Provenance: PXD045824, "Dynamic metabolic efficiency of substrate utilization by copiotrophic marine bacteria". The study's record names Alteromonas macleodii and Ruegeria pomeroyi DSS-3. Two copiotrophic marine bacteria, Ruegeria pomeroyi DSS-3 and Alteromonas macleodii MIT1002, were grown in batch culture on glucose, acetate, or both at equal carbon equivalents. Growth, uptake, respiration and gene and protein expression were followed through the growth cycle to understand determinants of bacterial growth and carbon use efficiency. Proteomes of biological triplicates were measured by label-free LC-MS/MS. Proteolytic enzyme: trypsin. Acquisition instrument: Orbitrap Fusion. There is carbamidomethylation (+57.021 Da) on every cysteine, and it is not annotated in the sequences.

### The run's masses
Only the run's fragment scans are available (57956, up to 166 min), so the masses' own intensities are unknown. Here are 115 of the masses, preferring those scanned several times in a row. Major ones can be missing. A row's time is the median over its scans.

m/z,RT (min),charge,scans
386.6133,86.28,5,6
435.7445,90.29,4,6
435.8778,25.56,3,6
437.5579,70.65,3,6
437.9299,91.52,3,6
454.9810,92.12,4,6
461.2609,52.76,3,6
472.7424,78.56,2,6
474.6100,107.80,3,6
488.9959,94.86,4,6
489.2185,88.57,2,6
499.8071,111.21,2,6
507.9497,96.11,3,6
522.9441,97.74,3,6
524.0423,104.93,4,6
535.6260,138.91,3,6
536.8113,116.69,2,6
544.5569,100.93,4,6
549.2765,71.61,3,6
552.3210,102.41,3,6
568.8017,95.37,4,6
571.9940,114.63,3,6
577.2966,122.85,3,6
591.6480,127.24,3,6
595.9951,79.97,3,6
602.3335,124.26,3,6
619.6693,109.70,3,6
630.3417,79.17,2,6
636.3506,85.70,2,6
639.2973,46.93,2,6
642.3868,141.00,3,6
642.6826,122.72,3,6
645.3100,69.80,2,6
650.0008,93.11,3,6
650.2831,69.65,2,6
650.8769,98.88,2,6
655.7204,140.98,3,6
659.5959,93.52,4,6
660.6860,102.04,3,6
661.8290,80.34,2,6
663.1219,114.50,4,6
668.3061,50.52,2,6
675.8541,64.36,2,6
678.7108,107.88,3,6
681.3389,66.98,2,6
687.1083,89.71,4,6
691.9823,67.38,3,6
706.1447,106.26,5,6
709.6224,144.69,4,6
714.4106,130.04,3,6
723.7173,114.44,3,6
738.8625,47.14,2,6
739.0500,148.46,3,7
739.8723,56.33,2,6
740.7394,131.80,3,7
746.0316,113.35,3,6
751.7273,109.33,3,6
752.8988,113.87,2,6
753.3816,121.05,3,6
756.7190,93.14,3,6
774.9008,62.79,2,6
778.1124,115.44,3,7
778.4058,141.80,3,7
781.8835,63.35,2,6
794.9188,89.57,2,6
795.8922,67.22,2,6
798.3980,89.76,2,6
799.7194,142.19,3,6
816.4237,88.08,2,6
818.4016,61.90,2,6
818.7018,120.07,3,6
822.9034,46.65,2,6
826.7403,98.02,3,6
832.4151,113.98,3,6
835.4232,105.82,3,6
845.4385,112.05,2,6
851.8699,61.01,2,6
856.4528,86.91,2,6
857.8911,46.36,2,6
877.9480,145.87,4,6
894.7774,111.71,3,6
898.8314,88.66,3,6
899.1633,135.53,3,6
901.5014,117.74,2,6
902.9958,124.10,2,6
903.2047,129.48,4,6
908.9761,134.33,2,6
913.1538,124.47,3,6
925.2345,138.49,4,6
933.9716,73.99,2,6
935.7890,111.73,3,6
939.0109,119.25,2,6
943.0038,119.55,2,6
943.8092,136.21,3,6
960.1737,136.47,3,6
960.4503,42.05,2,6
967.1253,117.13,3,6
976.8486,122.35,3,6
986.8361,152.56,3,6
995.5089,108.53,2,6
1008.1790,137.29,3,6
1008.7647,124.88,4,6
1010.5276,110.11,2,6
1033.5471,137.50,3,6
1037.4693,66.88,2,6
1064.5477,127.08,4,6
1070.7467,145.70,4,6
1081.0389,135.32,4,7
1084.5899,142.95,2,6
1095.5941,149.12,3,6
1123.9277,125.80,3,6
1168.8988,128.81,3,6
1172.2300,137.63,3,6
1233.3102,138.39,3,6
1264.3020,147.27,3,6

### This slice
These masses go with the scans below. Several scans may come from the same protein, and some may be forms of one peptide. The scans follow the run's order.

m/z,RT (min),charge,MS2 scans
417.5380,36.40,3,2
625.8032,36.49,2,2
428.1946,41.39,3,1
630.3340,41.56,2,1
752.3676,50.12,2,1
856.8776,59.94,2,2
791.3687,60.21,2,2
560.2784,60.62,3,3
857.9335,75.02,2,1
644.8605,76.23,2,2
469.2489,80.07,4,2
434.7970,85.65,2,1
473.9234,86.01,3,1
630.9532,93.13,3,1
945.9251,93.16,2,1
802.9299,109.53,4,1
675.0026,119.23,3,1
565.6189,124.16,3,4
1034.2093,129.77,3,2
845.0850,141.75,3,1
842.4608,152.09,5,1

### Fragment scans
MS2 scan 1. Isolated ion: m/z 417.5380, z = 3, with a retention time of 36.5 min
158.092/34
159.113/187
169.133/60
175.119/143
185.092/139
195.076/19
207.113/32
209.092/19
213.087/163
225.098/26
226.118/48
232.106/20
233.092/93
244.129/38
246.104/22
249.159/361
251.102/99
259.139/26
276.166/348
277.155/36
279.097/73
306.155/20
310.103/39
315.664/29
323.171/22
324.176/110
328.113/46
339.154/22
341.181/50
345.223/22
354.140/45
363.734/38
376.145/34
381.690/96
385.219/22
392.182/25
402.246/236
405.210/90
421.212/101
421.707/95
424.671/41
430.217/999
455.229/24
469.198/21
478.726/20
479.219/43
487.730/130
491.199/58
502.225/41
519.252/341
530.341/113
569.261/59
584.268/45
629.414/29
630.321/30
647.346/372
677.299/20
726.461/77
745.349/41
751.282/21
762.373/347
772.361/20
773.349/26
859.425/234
Peak annotations: [(175.119, "y(1)"), (276.166, "y(2)"), (405.210, "y(3)"), (519.252, "y(4)"), (647.346, "y(5)"), (324.176, "y(5)++"), (762.373, "y(6)"), (381.690, "y(6)++"), (859.425, "y(7)"), (430.217, "y(7)++"), (487.730, "y(8)++"), (569.261, "y(9)++"), (277.155, "b(2)"), (392.182, "b(3)"), (158.092, "y(1)-NH3"), (502.225, "y(4)-NH3"), (630.321, "y(5)-NH3"), (315.664, "y(5)-NH3++"), (745.349, "y(6)-NH3"), (421.212, "y(7)-H2O++"), (421.707, "y(7)-NH3++"), (478.726, "y(8)-H2O++"), (479.219, "b(8)-H2O++"), (249.159, "a(2)"), (185.092, "int(DP-CO)"), (213.087, "int(DP)"), (244.129, "int(DK)"), (251.102, "int(YD-CO)"), (279.097, "int(YD)"), (328.113, "int(DPD)"), (341.181, "int(PDK)"), (584.268, "int(PDKNE)")]
Possible identities: {"LYDPDKNETR": 0.99}

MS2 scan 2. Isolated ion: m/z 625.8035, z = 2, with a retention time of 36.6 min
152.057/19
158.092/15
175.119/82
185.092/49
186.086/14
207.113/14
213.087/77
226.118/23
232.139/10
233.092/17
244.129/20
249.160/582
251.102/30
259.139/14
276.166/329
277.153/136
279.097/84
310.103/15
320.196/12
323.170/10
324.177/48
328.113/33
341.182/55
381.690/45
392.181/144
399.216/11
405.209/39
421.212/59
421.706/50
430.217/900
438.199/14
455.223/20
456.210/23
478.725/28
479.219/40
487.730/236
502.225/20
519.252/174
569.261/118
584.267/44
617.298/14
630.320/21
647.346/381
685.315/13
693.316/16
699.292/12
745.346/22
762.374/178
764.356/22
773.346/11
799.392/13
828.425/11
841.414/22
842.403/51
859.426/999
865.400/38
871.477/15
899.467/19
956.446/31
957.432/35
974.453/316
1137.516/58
The same neutral mass as scan 1, at another charge and at about the same time. The peaks in common include that scan's y(5), y(5)++, y(6), y(6)++, y(7), y(7)++, y(8)++ and y(9)++.
Peak annotations: [(175.119, "y(1)"), (276.166, "y(2)"), (405.209, "y(3)"), (519.252, "y(4)"), (647.346, "y(5)"), (324.177, "y(5)++"), (762.374, "y(6)"), (381.690, "y(6)++"), (859.426, "y(7)"), (430.217, "y(7)++"), (974.453, "y(8)"), (487.730, "y(8)++"), (1137.516, "y(9)"), (569.261, "y(9)++"), (277.153, "b(2)"), (392.181, "b(3)"), (158.092, "y(1)-NH3"), (502.225, "y(4)-NH3"), (630.320, "y(5)-NH3"), (745.346, "y(6)-NH3"), (841.414, "y(7)-H2O"), (842.403, "y(7)-NH3"), (421.212, "y(7)-H2O++"), (421.706, "y(7)-NH3++"), (956.446, "y(8)-H2O"), (478.725, "y(8)-H2O++"), (957.432, "b(8)-H2O"), (479.219, "b(8)-H2O++"), (249.160, "a(2)"), (185.092, "int(DP-CO)"), (213.087, "int(DP)"), (244.129, "int(DK)"), (251.102, "int(YD-CO)"), (279.097, "int(YD)"), (328.113, "int(DPD)"), (341.182, "int(PDK)"), (455.223, "int(PDKN)"), (456.210, "int(DPDK)"), (584.267, "int(PDKNE)"), (685.315, "int(PDKNET)")]
Possible identities: {"LYDPDKNETR": 0.99}
Apparently also in the isolation window: VRTASQGQAITASNDTTR/3 at m/z 626.32, with y(6) 693.316, y(7) 764.356, b(8) 828.425, y(8) 865.400, b(9) 899.467

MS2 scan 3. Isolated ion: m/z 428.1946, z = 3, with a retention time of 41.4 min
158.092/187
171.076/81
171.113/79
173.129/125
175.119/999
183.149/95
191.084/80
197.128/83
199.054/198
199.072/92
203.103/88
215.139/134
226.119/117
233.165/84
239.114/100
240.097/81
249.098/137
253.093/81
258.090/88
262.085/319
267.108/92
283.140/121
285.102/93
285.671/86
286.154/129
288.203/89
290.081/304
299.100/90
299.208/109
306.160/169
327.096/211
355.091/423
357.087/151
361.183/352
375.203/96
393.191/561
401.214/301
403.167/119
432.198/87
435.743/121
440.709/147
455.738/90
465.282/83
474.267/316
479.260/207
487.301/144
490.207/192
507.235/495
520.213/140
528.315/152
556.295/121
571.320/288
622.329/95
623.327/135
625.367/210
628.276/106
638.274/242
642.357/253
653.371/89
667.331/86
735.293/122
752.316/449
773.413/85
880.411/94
Peak annotations: [(175.119, "y(1)"), (306.160, "y(2)"), (393.191, "y(3)"), (507.235, "y(4)"), (638.274, "y(5)"), (752.316, "y(6)"), (880.411, "y(7)"), (440.709, "y(7)++"), (290.081, "b(2)"), (403.167, "b(3)"), (158.092, "y(1)-NH3"), (490.207, "y(4)-NH3"), (735.293, "y(6)-NH3"), (432.198, "y(7)-NH3++"), (628.276, "b(5)-NH3"), (262.085, "a(2)")]
Possible identities: {"CEIKNMNSMR": 0.99}

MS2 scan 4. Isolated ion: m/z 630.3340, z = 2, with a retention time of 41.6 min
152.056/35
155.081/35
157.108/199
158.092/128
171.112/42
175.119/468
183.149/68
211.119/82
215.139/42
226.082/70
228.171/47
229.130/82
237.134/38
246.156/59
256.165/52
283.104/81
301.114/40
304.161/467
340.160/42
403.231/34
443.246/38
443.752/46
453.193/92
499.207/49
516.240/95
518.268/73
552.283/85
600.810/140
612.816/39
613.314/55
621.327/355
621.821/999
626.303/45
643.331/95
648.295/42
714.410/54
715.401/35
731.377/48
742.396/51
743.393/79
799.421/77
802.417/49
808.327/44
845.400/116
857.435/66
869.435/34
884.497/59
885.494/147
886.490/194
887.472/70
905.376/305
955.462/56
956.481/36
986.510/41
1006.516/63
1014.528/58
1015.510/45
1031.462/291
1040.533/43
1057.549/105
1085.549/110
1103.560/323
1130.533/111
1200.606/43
Peak annotations: [(175.119, "y(1)"), (246.156, "y(2)"), (518.268, "y(5)"), (731.377, "y(7)"), (802.417, "y(8)"), (1006.516, "y(10)"), (1103.560, "y(11)"), (552.283, "y(11)++"), (643.331, "b(6)"), (742.396, "b(7)"), (799.421, "b(8)"), (1085.549, "b(11)"), (157.108, "y(1)-H2O"), (158.092, "y(1)-NH3"), (229.130, "y(2)-NH3"), (237.134, "b(2)-NH3"), (626.303, "b(6)-NH3"), (714.410, "a(7)"), (1057.549, "a(11)"), (621.327, "precursor-H2O++"), (621.821, "precursor-NH3++"), (155.081, "int(PG)")]
Possible identities: {"RPGFANVGSQAR": 0.99}
Apparently also in the isolation window: AALTPCSDEAAR/2 at m/z 631.30, with b(3) 256.165, y(6) 648.295, y(7) 808.327, y(8) 905.376

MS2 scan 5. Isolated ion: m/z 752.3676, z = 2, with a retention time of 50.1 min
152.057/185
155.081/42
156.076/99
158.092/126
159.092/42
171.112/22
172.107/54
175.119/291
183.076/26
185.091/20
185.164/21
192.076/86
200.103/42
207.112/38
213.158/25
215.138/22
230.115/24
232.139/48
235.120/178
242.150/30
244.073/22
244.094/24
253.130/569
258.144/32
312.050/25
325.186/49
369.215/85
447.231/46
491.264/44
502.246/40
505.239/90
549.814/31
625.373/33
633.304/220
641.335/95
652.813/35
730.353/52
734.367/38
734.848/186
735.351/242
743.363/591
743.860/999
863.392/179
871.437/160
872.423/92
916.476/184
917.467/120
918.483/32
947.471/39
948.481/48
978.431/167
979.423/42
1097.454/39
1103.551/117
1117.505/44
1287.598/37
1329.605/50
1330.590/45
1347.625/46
Peak annotations: [(175.119, "y(1)"), (232.139, "y(2)"), (447.231, "y(4)"), (633.304, "y(5)"), (863.392, "y(7)"), (978.431, "y(8)"), (652.813, "y(11)++"), (200.103, "b(2)"), (641.335, "b(6)"), (871.437, "b(8)"), (1329.605, "b(12)"), (158.092, "y(1)-NH3"), (1117.505, "y(9)-NH3"), (1287.598, "y(11)-NH3"), (183.076, "b(2)-NH3"), (172.107, "a(2)"), (743.363, "precursor-H2O++"), (743.860, "precursor-NH3++"), (171.112, "int(GI)"), (242.150, "int(AGI)"), (159.092, "immonium W")]
Possible identities: {"QAGIRDTEWSQGR": 0.99}

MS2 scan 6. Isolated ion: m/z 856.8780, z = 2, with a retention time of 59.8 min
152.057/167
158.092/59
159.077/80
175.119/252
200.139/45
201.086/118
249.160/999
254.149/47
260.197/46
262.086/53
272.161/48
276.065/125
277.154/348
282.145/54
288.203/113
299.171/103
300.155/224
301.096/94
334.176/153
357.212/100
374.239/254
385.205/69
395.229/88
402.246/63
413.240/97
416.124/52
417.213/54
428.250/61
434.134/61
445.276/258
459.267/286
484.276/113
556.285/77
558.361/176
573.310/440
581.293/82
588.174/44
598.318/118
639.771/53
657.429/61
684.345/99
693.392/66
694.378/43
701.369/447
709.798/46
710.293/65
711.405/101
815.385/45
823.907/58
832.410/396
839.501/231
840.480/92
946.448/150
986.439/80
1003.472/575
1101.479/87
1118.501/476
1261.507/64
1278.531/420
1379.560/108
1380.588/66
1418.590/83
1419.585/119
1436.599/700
Peak annotations: [(175.119, "y(1)"), (288.203, "y(2)"), (402.246, "y(3)"), (459.267, "y(4)"), (573.310, "y(5)"), (701.369, "y(6)"), (832.410, "y(7)"), (946.448, "y(8)"), (1003.472, "y(9)"), (1118.501, "y(10)"), (1278.531, "y(11)"), (639.771, "y(11)++"), (1436.599, "y(13)"), (277.154, "b(2)"), (334.176, "b(3)"), (158.092, "y(1)-NH3"), (556.285, "y(5)-NH3"), (684.345, "y(6)-NH3"), (815.385, "y(7)-NH3"), (986.439, "y(9)-NH3"), (1101.479, "y(10)-NH3"), (1261.507, "y(11)-NH3"), (1418.590, "y(13)-H2O"), (1419.585, "y(13)-NH3"), (709.798, "y(13)-H2O++"), (417.213, "b(4)-H2O"), (249.160, "a(2)"), (159.077, "int(GT)"), (254.149, "int(LGT-H2O)"), (262.086, "int(TC)"), (272.161, "int(LGT)"), (276.065, "int(CD)"), (434.134, "int(GTCD)"), (710.293, "y(13)-H2O++ isotope")]
Possible identities: {"YLGTCDGNMQNGNLR": 0.99}

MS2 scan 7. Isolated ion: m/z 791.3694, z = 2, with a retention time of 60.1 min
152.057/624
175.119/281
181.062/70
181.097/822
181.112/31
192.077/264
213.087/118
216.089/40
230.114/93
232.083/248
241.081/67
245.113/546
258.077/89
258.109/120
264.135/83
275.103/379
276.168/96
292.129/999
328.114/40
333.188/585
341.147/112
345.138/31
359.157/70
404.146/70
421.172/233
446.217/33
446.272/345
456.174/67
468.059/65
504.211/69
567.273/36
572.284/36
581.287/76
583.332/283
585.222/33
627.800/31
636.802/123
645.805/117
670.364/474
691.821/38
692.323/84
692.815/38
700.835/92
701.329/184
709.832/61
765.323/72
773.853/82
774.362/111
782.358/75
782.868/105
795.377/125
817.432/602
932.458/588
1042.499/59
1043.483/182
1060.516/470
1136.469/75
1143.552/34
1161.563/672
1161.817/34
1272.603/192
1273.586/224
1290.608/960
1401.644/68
Peak annotations: [(175.119, "y(1)"), (276.168, "y(2)"), (333.188, "y(3)"), (446.272, "y(4)"), (583.332, "y(5)"), (670.364, "y(6)"), (817.432, "y(7)"), (932.458, "y(8)"), (1060.516, "y(9)"), (1161.563, "y(10)"), (581.287, "y(10)++"), (1290.608, "y(11)"), (645.805, "y(11)++"), (709.832, "y(12)++"), (292.129, "b(2)"), (421.172, "b(3)"), (1136.469, "b(9)"), (1042.499, "y(9)-H2O"), (1043.483, "y(9)-NH3"), (1143.552, "y(10)-H2O"), (572.284, "y(10)-H2O++"), (1272.603, "y(11)-H2O"), (1273.586, "y(11)-NH3"), (636.802, "y(11)-H2O++"), (1401.644, "y(12)-NH3"), (700.835, "y(12)-H2O++"), (701.329, "y(12)-NH3++"), (275.103, "b(2)-NH3"), (404.146, "b(3)-NH3"), (504.211, "b(4)-H2O"), (264.135, "a(2)"), (782.358, "precursor-H2O++"), (230.114, "int(TQ)"), (258.109, "int(QE)"), (341.147, "int(QET-H2O)"), (345.138, "int(TQD)"), (359.157, "int(QET)")]
Possible identities: {"YQETQDFSHLGTR": 0.99}

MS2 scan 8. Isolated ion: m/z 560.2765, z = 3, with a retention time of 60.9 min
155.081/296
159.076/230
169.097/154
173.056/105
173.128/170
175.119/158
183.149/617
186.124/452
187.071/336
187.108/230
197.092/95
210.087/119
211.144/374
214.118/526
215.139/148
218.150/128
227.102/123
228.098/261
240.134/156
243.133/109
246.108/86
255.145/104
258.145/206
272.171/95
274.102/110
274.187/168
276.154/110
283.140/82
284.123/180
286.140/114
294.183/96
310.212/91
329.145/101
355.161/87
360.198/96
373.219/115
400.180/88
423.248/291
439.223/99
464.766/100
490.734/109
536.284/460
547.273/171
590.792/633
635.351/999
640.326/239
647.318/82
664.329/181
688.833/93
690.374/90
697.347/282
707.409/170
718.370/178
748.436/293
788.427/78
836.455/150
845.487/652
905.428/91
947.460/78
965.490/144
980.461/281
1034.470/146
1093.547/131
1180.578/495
Peak annotations: [(276.154, "y(2)"), (439.223, "y(3)"), (664.329, "y(6)"), (980.461, "y(8)"), (490.734, "y(8)++"), (1093.547, "y(9)"), (547.273, "y(9)++"), (1180.578, "y(10)"), (590.792, "y(10)++"), (640.326, "y(11)++"), (697.347, "y(12)++"), (187.071, "b(2)"), (286.140, "b(3)"), (400.180, "b(4)"), (688.833, "y(12)-NH3++"), (159.076, "a(2)"), (258.145, "a(3)"), (329.145, "int(DVN)")]
Possible identities: {"ADVNVSICRPGAYEK": 0.99}

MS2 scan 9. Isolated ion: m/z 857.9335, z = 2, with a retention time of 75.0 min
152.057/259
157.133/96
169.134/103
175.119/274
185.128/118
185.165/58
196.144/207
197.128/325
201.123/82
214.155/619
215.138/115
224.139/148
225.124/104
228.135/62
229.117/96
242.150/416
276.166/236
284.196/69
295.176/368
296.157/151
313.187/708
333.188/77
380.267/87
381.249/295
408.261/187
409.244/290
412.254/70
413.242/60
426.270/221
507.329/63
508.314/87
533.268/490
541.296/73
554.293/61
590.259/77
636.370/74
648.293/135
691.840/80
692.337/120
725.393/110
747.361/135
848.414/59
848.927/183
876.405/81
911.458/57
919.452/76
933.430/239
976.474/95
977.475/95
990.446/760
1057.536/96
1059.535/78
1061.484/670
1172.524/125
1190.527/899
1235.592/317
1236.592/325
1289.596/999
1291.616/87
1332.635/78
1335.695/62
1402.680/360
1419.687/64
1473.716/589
Peak annotations: [(175.119, "y(1)"), (276.166, "y(2)"), (533.268, "y(4)"), (648.293, "y(5)"), (747.361, "y(6)"), (876.405, "y(7)"), (933.430, "y(8)"), (990.446, "y(9)"), (1061.484, "y(10)"), (1190.527, "y(11)"), (1289.596, "y(12)"), (1402.680, "y(13)"), (1473.716, "y(14)"), (242.150, "b(2)"), (313.187, "b(3)"), (426.270, "b(4)"), (1172.524, "y(11)-H2O"), (224.139, "b(2)-H2O"), (225.124, "b(2)-NH3"), (295.176, "b(3)-H2O"), (296.157, "b(3)-NH3"), (408.261, "b(4)-H2O"), (409.244, "b(4)-NH3"), (507.329, "b(5)-H2O"), (508.314, "b(5)-NH3"), (636.370, "b(6)-H2O"), (214.155, "a(2)"), (848.927, "precursor-H2O++"), (157.133, "int(IA-CO)"), (185.128, "int(IA)"), (201.123, "int(VE-CO)"), (229.117, "int(VE)"), (284.196, "int(AIV)"), (413.242, "int(AIVE)")]
Possible identities: {"QIAIVEAGGEVDQETR": 0.99}

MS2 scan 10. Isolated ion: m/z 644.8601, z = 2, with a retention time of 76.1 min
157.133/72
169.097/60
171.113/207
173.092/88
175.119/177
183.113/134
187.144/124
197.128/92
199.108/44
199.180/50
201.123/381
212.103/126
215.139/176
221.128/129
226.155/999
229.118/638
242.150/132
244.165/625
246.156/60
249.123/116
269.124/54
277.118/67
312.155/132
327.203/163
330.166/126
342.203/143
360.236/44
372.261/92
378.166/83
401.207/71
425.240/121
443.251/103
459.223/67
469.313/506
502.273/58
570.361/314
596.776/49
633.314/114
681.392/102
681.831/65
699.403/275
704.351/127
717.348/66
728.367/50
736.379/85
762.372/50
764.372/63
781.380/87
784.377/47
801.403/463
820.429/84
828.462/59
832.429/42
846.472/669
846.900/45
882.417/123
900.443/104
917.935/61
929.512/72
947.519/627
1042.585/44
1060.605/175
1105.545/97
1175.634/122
Peak annotations: [(244.165, "y(2)"), (372.261, "y(3)"), (469.313, "y(4)"), (570.361, "y(5)"), (699.403, "y(6)"), (846.472, "y(7)"), (947.519, "y(8)"), (1060.605, "y(9)"), (1175.634, "y(10)"), (229.118, "b(2)"), (342.203, "b(3)"), (443.251, "b(4)"), (226.155, "y(2)-H2O"), (681.392, "y(6)-H2O"), (828.462, "y(7)-H2O"), (929.512, "y(8)-H2O"), (1042.585, "y(9)-H2O"), (425.240, "b(4)-H2O"), (201.123, "a(2)"), (171.113, "int(TP-CO)"), (187.144, "int(LT-CO)"), (197.128, "int(LT-H2O)"), (199.108, "int(TP)"), (215.139, "int(LT)"), (221.128, "int(TF-CO)"), (249.123, "int(TF)"), (277.118, "int(FE)"), (312.155, "int(DLT-H2O)"), (327.203, "int(TPK)"), (330.166, "int(DLT)"), (378.166, "int(TFE)")]
Possible identities: {"LDLTFETPKPK": 0.99}

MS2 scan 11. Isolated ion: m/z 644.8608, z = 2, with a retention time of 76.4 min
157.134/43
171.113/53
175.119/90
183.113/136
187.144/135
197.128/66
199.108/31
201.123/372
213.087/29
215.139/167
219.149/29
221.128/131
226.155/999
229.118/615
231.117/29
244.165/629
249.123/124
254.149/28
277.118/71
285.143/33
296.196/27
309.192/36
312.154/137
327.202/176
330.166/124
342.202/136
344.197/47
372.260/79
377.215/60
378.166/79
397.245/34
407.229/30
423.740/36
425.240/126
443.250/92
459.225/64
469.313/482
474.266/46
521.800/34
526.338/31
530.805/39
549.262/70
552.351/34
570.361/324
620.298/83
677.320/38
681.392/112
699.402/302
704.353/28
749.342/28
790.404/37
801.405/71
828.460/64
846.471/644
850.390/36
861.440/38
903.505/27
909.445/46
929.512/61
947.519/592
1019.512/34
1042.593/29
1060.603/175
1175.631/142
Same precursor as scan 10 and at about the same time. Recurring here: that scan's y(3), y(4), y(5), y(6), y(7), y(8), y(9) and y(10).
Peak annotations: [(244.165, "y(2)"), (372.260, "y(3)"), (469.313, "y(4)"), (570.361, "y(5)"), (699.402, "y(6)"), (846.471, "y(7)"), (423.740, "y(7)++"), (947.519, "y(8)"), (474.266, "y(8)++"), (1060.603, "y(9)"), (530.805, "y(9)++"), (1175.631, "y(10)"), (229.118, "b(2)"), (342.202, "b(3)"), (443.250, "b(4)"), (226.155, "y(2)-H2O"), (552.351, "y(5)-H2O"), (681.392, "y(6)-H2O"), (828.460, "y(7)-H2O"), (929.512, "y(8)-H2O"), (1042.593, "y(9)-H2O"), (521.800, "y(9)-H2O++"), (425.240, "b(4)-H2O"), (201.123, "a(2)"), (171.113, "int(TP-CO)"), (187.144, "int(LT-CO)"), (197.128, "int(LT-H2O)"), (199.108, "int(TP)"), (215.139, "int(LT)"), (221.128, "int(TF-CO)"), (249.123, "int(TF)"), (277.118, "int(FE)"), (309.192, "int(TPK-H2O)"), (312.154, "int(DLT-H2O)"), (327.202, "int(TPK)"), (330.166, "int(DLT)"), (378.166, "int(TFE)")]
Possible identities: {"LDLTFETPKPK": 0.99}
Apparently also in the isolation window: FVGPHEIEVATEAGDTTR/3 at m/z 643.65, with y(1) 175.119, y(3) 377.215, y(5) 549.262, y(6) 620.298, y(7) 749.342, y(8) 850.390, b(8) 909.445

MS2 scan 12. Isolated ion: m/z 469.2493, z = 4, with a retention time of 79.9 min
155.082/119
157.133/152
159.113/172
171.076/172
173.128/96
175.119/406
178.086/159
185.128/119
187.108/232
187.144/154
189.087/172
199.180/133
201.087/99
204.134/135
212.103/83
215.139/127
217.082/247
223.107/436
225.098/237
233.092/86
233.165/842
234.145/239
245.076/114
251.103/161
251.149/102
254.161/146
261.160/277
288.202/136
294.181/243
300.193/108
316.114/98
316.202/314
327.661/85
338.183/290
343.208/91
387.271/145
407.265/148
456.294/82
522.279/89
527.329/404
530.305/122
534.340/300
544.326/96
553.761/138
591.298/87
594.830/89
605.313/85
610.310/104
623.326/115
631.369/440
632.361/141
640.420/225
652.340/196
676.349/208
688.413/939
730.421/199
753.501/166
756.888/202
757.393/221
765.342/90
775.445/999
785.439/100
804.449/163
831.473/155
Peak annotations: [(294.181, "y(2)"), (407.265, "y(3)"), (204.134, "y(3)++"), (544.326, "y(4)"), (631.369, "y(5)"), (730.421, "y(6)"), (831.473, "y(7)"), (756.888, "y(13)++"), (261.160, "b(2)"), (233.165, "a(2)"), (338.183, "int(SHL)"), (522.279, "int(PRPNG)"), (757.393, "y(13)++ isotope")]
Possible identities: {"FLTPRPNGCTVSHLFK": 0.99}

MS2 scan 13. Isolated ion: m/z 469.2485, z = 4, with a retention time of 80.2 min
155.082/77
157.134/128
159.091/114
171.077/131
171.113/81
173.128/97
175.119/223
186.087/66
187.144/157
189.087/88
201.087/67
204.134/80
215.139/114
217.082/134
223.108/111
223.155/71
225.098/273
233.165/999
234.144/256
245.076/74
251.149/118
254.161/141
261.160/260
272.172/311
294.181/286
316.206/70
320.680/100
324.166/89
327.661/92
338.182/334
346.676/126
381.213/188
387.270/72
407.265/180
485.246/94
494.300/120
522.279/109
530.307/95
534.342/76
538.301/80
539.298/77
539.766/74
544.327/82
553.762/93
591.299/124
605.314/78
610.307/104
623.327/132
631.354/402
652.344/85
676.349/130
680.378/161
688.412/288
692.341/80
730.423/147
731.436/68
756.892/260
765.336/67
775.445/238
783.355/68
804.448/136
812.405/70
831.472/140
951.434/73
The same precursor as scan 12 and at about the same time. Shared peaks include scan 12's y(2), y(3), y(3)++, y(4), y(5), y(6), y(7) and y(13)++.
Peak annotations: [(294.181, "y(2)"), (407.265, "y(3)"), (204.134, "y(3)++"), (544.327, "y(4)"), (631.354, "y(5)"), (730.423, "y(6)"), (831.472, "y(7)"), (756.892, "y(13)++"), (261.160, "b(2)"), (233.165, "a(2)"), (324.166, "int(VSH)"), (338.182, "int(SHL)"), (522.279, "int(PRPNG)")]
Possible identities: {"FLTPRPNGCTVSHLFK": 0.99}

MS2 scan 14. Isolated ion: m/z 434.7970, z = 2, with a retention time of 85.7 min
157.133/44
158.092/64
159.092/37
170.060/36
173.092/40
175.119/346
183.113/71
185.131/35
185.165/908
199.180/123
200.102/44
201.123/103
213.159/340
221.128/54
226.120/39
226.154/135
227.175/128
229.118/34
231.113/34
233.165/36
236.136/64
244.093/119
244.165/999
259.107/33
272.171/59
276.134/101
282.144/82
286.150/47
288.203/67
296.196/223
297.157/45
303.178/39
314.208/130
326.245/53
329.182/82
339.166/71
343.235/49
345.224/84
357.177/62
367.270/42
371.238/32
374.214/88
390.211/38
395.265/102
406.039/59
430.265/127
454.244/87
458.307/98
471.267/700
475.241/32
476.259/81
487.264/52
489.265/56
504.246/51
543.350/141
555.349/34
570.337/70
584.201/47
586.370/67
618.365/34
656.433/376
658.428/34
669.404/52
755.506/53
Peak annotations: [(244.165, "y(2)"), (343.235, "y(3)"), (430.265, "y(4)"), (543.350, "y(5)"), (656.433, "y(6)"), (755.506, "y(7)"), (213.159, "b(2)"), (326.245, "b(3)"), (226.154, "y(2)-H2O"), (185.165, "a(2)"), (183.113, "int(LS-H2O)"), (199.180, "int(LL-CO)"), (201.123, "int(LS)"), (227.175, "int(LL)"), (296.196, "int(LLS-H2O)"), (314.208, "int(LLS)")]
Possible identities: {"LVLLSVPK": 0.99}
Apparently also in the isolation window: AGDIFQVVPAQR/3 at m/z 434.24, with y(1) 175.119, b(3) 244.093, y(2) 303.178, b(4) 357.177, y(3) 374.214, y(4) 471.267, b(5) 504.246, y(5) 570.337, y(6) 669.404

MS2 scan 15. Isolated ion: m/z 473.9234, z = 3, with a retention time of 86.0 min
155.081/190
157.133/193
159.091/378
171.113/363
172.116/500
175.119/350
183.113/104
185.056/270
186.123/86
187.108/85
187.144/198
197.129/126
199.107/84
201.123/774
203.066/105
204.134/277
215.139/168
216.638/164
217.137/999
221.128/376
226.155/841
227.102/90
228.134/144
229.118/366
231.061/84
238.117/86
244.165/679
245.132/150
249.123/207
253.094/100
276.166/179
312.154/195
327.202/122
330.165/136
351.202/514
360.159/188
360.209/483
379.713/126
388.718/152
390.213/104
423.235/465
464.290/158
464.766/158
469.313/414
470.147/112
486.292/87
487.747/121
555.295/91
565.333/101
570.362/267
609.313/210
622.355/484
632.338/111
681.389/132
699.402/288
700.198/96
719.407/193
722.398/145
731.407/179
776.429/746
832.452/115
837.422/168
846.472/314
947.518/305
Compared with scan 11, the neutral mass is about 131.04 Da heavier. Recurring here: that scan's y(2), y(4), y(5), y(6), y(7) and y(8). Shifted by that mass: that scan's b(2) to 360.159 (b(3) here).
Peak annotations: [(244.165, "y(2)"), (469.313, "y(4)"), (570.362, "y(5)"), (699.402, "y(6)"), (846.472, "y(7)"), (947.518, "y(8)"), (245.132, "b(2)"), (360.159, "b(3)"), (226.155, "y(2)-H2O"), (681.389, "y(6)-H2O"), (217.137, "a(2)"), (312.154, "int(DLT-H2O)"), (327.202, "int(TPK)"), (330.165, "int(DLT)")]
Possible identities: {"MLDLTFETPKPK": 0.99}

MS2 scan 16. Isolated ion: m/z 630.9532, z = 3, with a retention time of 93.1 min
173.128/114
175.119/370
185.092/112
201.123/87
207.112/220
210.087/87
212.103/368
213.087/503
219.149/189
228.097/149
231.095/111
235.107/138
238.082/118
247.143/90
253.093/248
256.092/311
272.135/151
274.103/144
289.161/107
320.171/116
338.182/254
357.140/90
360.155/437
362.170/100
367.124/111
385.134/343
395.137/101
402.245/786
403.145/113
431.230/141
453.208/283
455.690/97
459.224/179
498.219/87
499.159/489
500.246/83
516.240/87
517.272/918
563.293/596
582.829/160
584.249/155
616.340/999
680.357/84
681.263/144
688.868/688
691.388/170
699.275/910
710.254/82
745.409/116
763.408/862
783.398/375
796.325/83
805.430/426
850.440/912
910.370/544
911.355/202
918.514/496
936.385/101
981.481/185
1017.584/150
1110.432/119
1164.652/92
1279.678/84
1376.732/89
Peak annotations: [(175.119, "y(1)"), (289.161, "y(2)"), (402.245, "y(3)"), (517.272, "y(4)"), (616.340, "y(5)"), (763.408, "y(6)"), (850.440, "y(7)"), (981.481, "y(8)"), (201.123, "b(2)"), (338.182, "b(3)"), (453.208, "b(4)"), (584.249, "b(5)"), (699.275, "b(6)"), (796.325, "b(7)"), (910.370, "b(8)"), (455.690, "b(8)++"), (272.135, "y(2)-NH3"), (500.246, "y(4)-NH3"), (320.171, "b(3)-H2O"), (681.263, "b(6)-H2O"), (1110.432, "b(10)-H2O"), (173.128, "a(2)"), (185.092, "int(DP-CO)"), (207.112, "int(SF-CO)"), (212.103, "int(PN)"), (213.087, "int(DP)"), (219.149, "int(FV-CO)"), (235.107, "int(SF)"), (247.143, "int(FV)"), (253.093, "int(HD)"), (362.170, "int(FVD)"), (499.159, "int(HDMD)")]
Possible identities: {"SIHDMDPNMSFVDLNR": 0.99}
Apparently also in the isolation window: DGTEIPDFVLNKPQYR/3 at m/z 631.32, with b(3) 274.103, b(4) 403.145, y(4) 563.293, y(5) 691.388, y(6) 805.430, y(7) 918.514, y(8) 1017.584, y(9) 1164.652, y(10) 1279.678, y(11) 1376.732

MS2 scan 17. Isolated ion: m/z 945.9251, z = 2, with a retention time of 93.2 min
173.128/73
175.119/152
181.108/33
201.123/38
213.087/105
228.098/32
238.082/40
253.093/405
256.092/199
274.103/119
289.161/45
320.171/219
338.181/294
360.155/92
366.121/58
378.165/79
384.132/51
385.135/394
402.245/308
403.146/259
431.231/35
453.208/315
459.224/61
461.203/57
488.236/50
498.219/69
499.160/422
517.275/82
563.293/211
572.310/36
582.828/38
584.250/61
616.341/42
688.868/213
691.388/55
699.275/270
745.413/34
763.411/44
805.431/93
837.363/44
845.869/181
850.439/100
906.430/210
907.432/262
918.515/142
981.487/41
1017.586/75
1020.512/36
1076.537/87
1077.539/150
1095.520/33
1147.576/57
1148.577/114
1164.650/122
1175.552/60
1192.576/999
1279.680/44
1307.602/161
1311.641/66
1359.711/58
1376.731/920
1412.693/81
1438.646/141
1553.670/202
Same neutral mass as scan 16, at another charge and at about the same time. The peaks in common include that scan's y(1), y(2), y(3), y(4), y(5), y(6), y(7) and y(8).
Peak annotations: [(175.119, "y(1)"), (289.161, "y(2)"), (402.245, "y(3)"), (517.275, "y(4)"), (616.341, "y(5)"), (763.411, "y(6)"), (850.439, "y(7)"), (981.487, "y(8)"), (1095.520, "y(9)"), (1192.576, "y(10)"), (1307.602, "y(11)"), (1438.646, "y(12)"), (1553.670, "y(13)"), (845.869, "y(14)++"), (201.123, "b(2)"), (338.181, "b(3)"), (453.208, "b(4)"), (584.250, "b(5)"), (699.275, "b(6)"), (1175.552, "y(10)-NH3"), (320.171, "b(3)-H2O"), (173.128, "a(2)"), (213.087, "int(DP)"), (253.093, "int(HD)"), (384.132, "int(HDM)"), (499.160, "int(HDMD)")]
Possible identities: {"SIHDMDPNMSFVDLNR": 0.99}
Apparently also in the isolation window: DGTEIPDFVLNKPQYR/2 at m/z 946.47, with b(3) 274.103, b(4) 403.146, y(4) 563.293, y(5) 691.388, y(6) 805.431, y(7) 918.515, y(8) 1017.586, y(9) 1164.650, y(10) 1279.680, y(11) 1376.731

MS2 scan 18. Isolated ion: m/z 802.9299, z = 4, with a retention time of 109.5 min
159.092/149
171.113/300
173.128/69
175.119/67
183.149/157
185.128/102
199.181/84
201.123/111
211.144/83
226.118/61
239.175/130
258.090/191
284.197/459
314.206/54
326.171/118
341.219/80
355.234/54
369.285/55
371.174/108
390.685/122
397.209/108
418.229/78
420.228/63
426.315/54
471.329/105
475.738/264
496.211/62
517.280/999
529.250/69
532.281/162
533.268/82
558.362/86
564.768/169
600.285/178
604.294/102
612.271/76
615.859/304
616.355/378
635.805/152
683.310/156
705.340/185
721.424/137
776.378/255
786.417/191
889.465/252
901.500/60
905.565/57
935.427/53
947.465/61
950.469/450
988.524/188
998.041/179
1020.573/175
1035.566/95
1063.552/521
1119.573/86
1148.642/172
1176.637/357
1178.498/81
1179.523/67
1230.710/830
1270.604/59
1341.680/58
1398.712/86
Peak annotations: [(420.228, "y(3)"), (517.280, "y(4)"), (616.355, "y(5)"), (901.500, "y(7)"), (988.524, "y(8)"), (171.113, "b(2)"), (284.197, "b(3)"), (226.118, "int(PAG)"), (355.234, "int(ALLG)"), (371.174, "int(PCI)"), (159.092, "immonium W")]
Possible identities: {"VALLGPGGDLVATHHAATLPAGSNSVWVPCIK": 0.60, "other": 0.40}
Apparently also in the isolation window: NRPEDAPIGLIPIDAIYSPVKK/3 at m/z 802.78, with y(4) 471.329, y(5) 558.362, b(5) 612.271, b(6) 683.310, y(6) 721.424, b(9) 950.469, y(9) 1020.573, b(10) 1063.552, b(11) 1176.637, y(11) 1230.710

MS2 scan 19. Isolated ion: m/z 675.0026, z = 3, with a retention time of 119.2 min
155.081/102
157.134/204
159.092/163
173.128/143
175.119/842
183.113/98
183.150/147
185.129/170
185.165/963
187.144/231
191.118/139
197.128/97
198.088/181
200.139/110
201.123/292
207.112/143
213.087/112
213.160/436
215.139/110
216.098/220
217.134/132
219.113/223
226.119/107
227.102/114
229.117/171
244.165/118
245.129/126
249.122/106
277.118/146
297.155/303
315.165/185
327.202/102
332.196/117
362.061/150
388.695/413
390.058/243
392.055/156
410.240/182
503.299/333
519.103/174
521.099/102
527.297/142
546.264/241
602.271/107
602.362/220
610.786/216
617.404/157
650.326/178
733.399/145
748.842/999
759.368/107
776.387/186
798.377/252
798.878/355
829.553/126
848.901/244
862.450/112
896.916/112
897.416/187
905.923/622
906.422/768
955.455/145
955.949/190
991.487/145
Peak annotations: [(175.119, "y(1)"), (776.387, "y(7)"), (388.695, "y(7)++"), (546.264, "y(10)++"), (610.786, "y(11)++"), (748.842, "y(13)++"), (798.377, "y(14)++"), (848.901, "y(15)++"), (905.923, "y(16)++"), (955.455, "y(17)++"), (213.160, "b(2)"), (327.202, "b(3)"), (602.271, "y(11)-NH3++"), (896.916, "y(16)-H2O++"), (897.416, "y(16)-NH3++"), (410.240, "b(4)-H2O"), (185.165, "a(2)"), (173.128, "int(TV-CO)"), (183.113, "int(TV-H2O)"), (198.088, "int(NT-H2O)"), (201.123, "int(TV)"), (216.098, "int(NT)"), (229.117, "int(EV)"), (249.122, "int(FE-CO)"), (277.118, "int(FE)"), (297.155, "int(VNT-H2O)"), (315.165, "int(VNT)"), (798.878, "y(14)++ isotope"), (906.422, "y(16)++ isotope"), (955.949, "y(17)++ isotope")]
Possible identities: {"IVNTVFEEVTDAMARGDR": 0.99}

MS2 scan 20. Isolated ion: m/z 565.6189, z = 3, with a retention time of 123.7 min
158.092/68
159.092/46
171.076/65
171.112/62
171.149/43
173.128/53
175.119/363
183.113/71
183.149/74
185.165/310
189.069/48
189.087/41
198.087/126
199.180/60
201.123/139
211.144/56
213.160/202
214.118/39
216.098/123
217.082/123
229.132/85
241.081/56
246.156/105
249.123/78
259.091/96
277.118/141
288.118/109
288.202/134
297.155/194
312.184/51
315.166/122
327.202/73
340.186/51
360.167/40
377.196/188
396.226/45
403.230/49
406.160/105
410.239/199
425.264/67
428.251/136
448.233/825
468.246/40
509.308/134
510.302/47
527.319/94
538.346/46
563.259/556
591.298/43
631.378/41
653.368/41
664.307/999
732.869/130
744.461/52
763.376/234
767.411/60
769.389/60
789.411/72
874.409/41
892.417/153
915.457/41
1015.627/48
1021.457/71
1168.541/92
Against scan 19, the neutral mass is about 328.15 Da lighter. Shared peaks include that scan's b(2), b(3) and y(1). Shifted by that mass: that scan's y(7) to 448.233 (y(4) here).
Peak annotations: [(175.119, "y(1)"), (246.156, "y(2)"), (377.196, "y(3)"), (448.233, "y(4)"), (563.259, "y(5)"), (664.307, "y(6)"), (763.376, "y(7)"), (892.417, "y(8)"), (1021.457, "y(9)"), (213.160, "b(2)"), (327.202, "b(3)"), (428.251, "b(4)"), (527.319, "b(5)"), (158.092, "y(1)-NH3"), (229.132, "y(2)-NH3"), (360.167, "y(3)-NH3"), (874.409, "y(8)-H2O"), (410.239, "b(4)-H2O"), (509.308, "b(5)-H2O"), (185.165, "a(2)"), (173.128, "int(TV-CO)"), (183.113, "int(TV-H2O)"), (189.087, "int(TD-CO)"), (198.087, "int(NT-H2O)"), (201.123, "int(TV)"), (214.118, "int(VN)"), (216.098, "int(NT)"), (217.082, "int(TD)"), (241.081, "int(EE-H2O)"), (249.123, "int(FE-CO)"), (259.091, "int(EE)"), (277.118, "int(FE)"), (288.118, "int(TDA)"), (297.155, "int(VNT-H2O)"), (315.166, "int(VNT)"), (406.160, "int(FEE)")]
Possible identities: {"IVNTVFEEVTDAMAR": 0.99}

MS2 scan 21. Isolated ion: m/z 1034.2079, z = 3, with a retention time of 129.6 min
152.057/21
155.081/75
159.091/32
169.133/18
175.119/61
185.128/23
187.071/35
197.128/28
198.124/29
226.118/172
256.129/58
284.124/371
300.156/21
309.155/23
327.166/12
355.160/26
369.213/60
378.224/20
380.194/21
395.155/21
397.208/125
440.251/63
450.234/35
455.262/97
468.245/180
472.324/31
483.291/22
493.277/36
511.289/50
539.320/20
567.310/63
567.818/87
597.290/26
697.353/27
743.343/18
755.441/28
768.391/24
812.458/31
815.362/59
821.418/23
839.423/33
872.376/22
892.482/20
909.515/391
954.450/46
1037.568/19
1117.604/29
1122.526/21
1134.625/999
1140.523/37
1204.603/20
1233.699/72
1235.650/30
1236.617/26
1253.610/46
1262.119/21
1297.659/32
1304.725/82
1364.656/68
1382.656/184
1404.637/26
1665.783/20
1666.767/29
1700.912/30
Peak annotations: none
Possible identities: no confident match

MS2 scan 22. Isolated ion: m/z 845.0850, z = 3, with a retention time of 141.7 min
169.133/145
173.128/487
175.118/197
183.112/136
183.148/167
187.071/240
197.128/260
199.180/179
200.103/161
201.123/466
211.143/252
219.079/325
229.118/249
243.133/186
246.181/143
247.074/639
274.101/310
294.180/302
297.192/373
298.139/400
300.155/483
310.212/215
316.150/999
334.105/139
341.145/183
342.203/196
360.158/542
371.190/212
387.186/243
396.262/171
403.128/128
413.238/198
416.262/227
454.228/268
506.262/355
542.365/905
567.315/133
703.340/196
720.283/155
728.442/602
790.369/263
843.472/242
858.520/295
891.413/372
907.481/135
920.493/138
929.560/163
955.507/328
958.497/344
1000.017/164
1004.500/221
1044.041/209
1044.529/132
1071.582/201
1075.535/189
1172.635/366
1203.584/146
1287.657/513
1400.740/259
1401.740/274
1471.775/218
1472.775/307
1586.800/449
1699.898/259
Peak annotations: none
Possible identities: none found
Seems to contain ions of: ISDMSGELLDALDTLDDWPAKVK/3 at m/z 844.75, with b(2) 201.123, y(2) 246.181, b(3) 316.150, y(5) 542.365, b(7) 720.283, y(6) 728.442, y(7) 843.472, y(8) 958.497, y(9) 1071.582, y(10) 1172.635, y(11) 1287.657, y(12) 1400.740, y(13) 1471.775, y(14) 1586.800, y(15) 1699.898

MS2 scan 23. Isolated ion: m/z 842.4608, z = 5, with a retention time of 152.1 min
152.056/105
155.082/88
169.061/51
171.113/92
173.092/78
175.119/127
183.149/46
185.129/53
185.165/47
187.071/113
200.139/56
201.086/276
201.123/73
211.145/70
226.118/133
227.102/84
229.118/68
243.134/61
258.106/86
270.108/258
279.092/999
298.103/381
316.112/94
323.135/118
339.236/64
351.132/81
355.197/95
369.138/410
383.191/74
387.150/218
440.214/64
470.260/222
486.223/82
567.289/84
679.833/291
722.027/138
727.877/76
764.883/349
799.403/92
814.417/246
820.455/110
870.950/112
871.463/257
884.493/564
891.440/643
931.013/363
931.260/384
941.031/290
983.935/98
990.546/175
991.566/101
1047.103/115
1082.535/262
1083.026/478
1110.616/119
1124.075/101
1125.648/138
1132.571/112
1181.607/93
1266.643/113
Peak annotations: none
Possible identities: none found

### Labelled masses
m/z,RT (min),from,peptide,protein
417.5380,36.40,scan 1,LYDPDKNETR,gatB
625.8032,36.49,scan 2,LYDPDKNETR,gatB
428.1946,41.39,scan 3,CEIKNMNSMR,gatB
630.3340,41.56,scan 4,RPGFANVGSQAR,Gamma-glutamyl kinase (Q5LRT9)
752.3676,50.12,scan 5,QAGIRDTEWSQGR,Uncharacterized protein (Q5LRF0)
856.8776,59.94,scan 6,YLGTCDGNMQNGNLR,gatB
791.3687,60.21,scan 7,YQETQDFSHLGTR,gatB
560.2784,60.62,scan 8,ADVNVSICRPGAYEK,gatB
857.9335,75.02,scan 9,QIAIVEAGGEVDQETR,gatB
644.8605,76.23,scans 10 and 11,LDLTFETPKPK,gatB
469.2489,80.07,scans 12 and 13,FLTPRPNGCTVSHLFK,Gamma-glutamyl kinase (Q5LRT9)
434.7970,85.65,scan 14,LVLLSVPK,Gamma-glutamyl kinase (Q5LRT9)
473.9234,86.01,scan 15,MLDLTFETPKPK,gatB
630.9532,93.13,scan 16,SIHDMDPNMSFVDLNR,gatB
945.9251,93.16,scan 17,SIHDMDPNMSFVDLNR,gatB
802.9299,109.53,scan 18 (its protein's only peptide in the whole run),VALLGPGGDLVATHHAATLPAGSNSVWVPCIK (uncertain),"Glyoxalase family protein (Q5LQC6), if the peptide is right (rests on one peptide)"
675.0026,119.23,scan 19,IVNTVFEEVTDAMARGDR,ihfB
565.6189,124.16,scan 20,IVNTVFEEVTDAMAR,ihfB
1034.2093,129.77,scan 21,unknown,-
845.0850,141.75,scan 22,unknown,-
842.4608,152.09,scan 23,unknown,-

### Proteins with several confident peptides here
- Scans 1, 2, 3, 6, 7, 8, 9, 10, 11, 15, 16 and 17: 9 peptides of Aspartyl/glutamyl-tRNA(Asn/Gln) amidotransferase subunit B (gatB, Q5LPK1). These scans cover residues 1-12, 149-164, 197-249 and 262-287 of its 503 residues.
- Scans 4, 12, 13 and 14: 3 peptides of Gamma-glutamyl kinase (SPO2035, Q5LRT9). These scans cover residues 9-16 and 113-140 of its 197 residues.
- Scans 19 and 20: 2 peptides of Integration host factor subunit beta (ihfB, Q5LV98). These scans cover residues 25-42 of its 94 residues.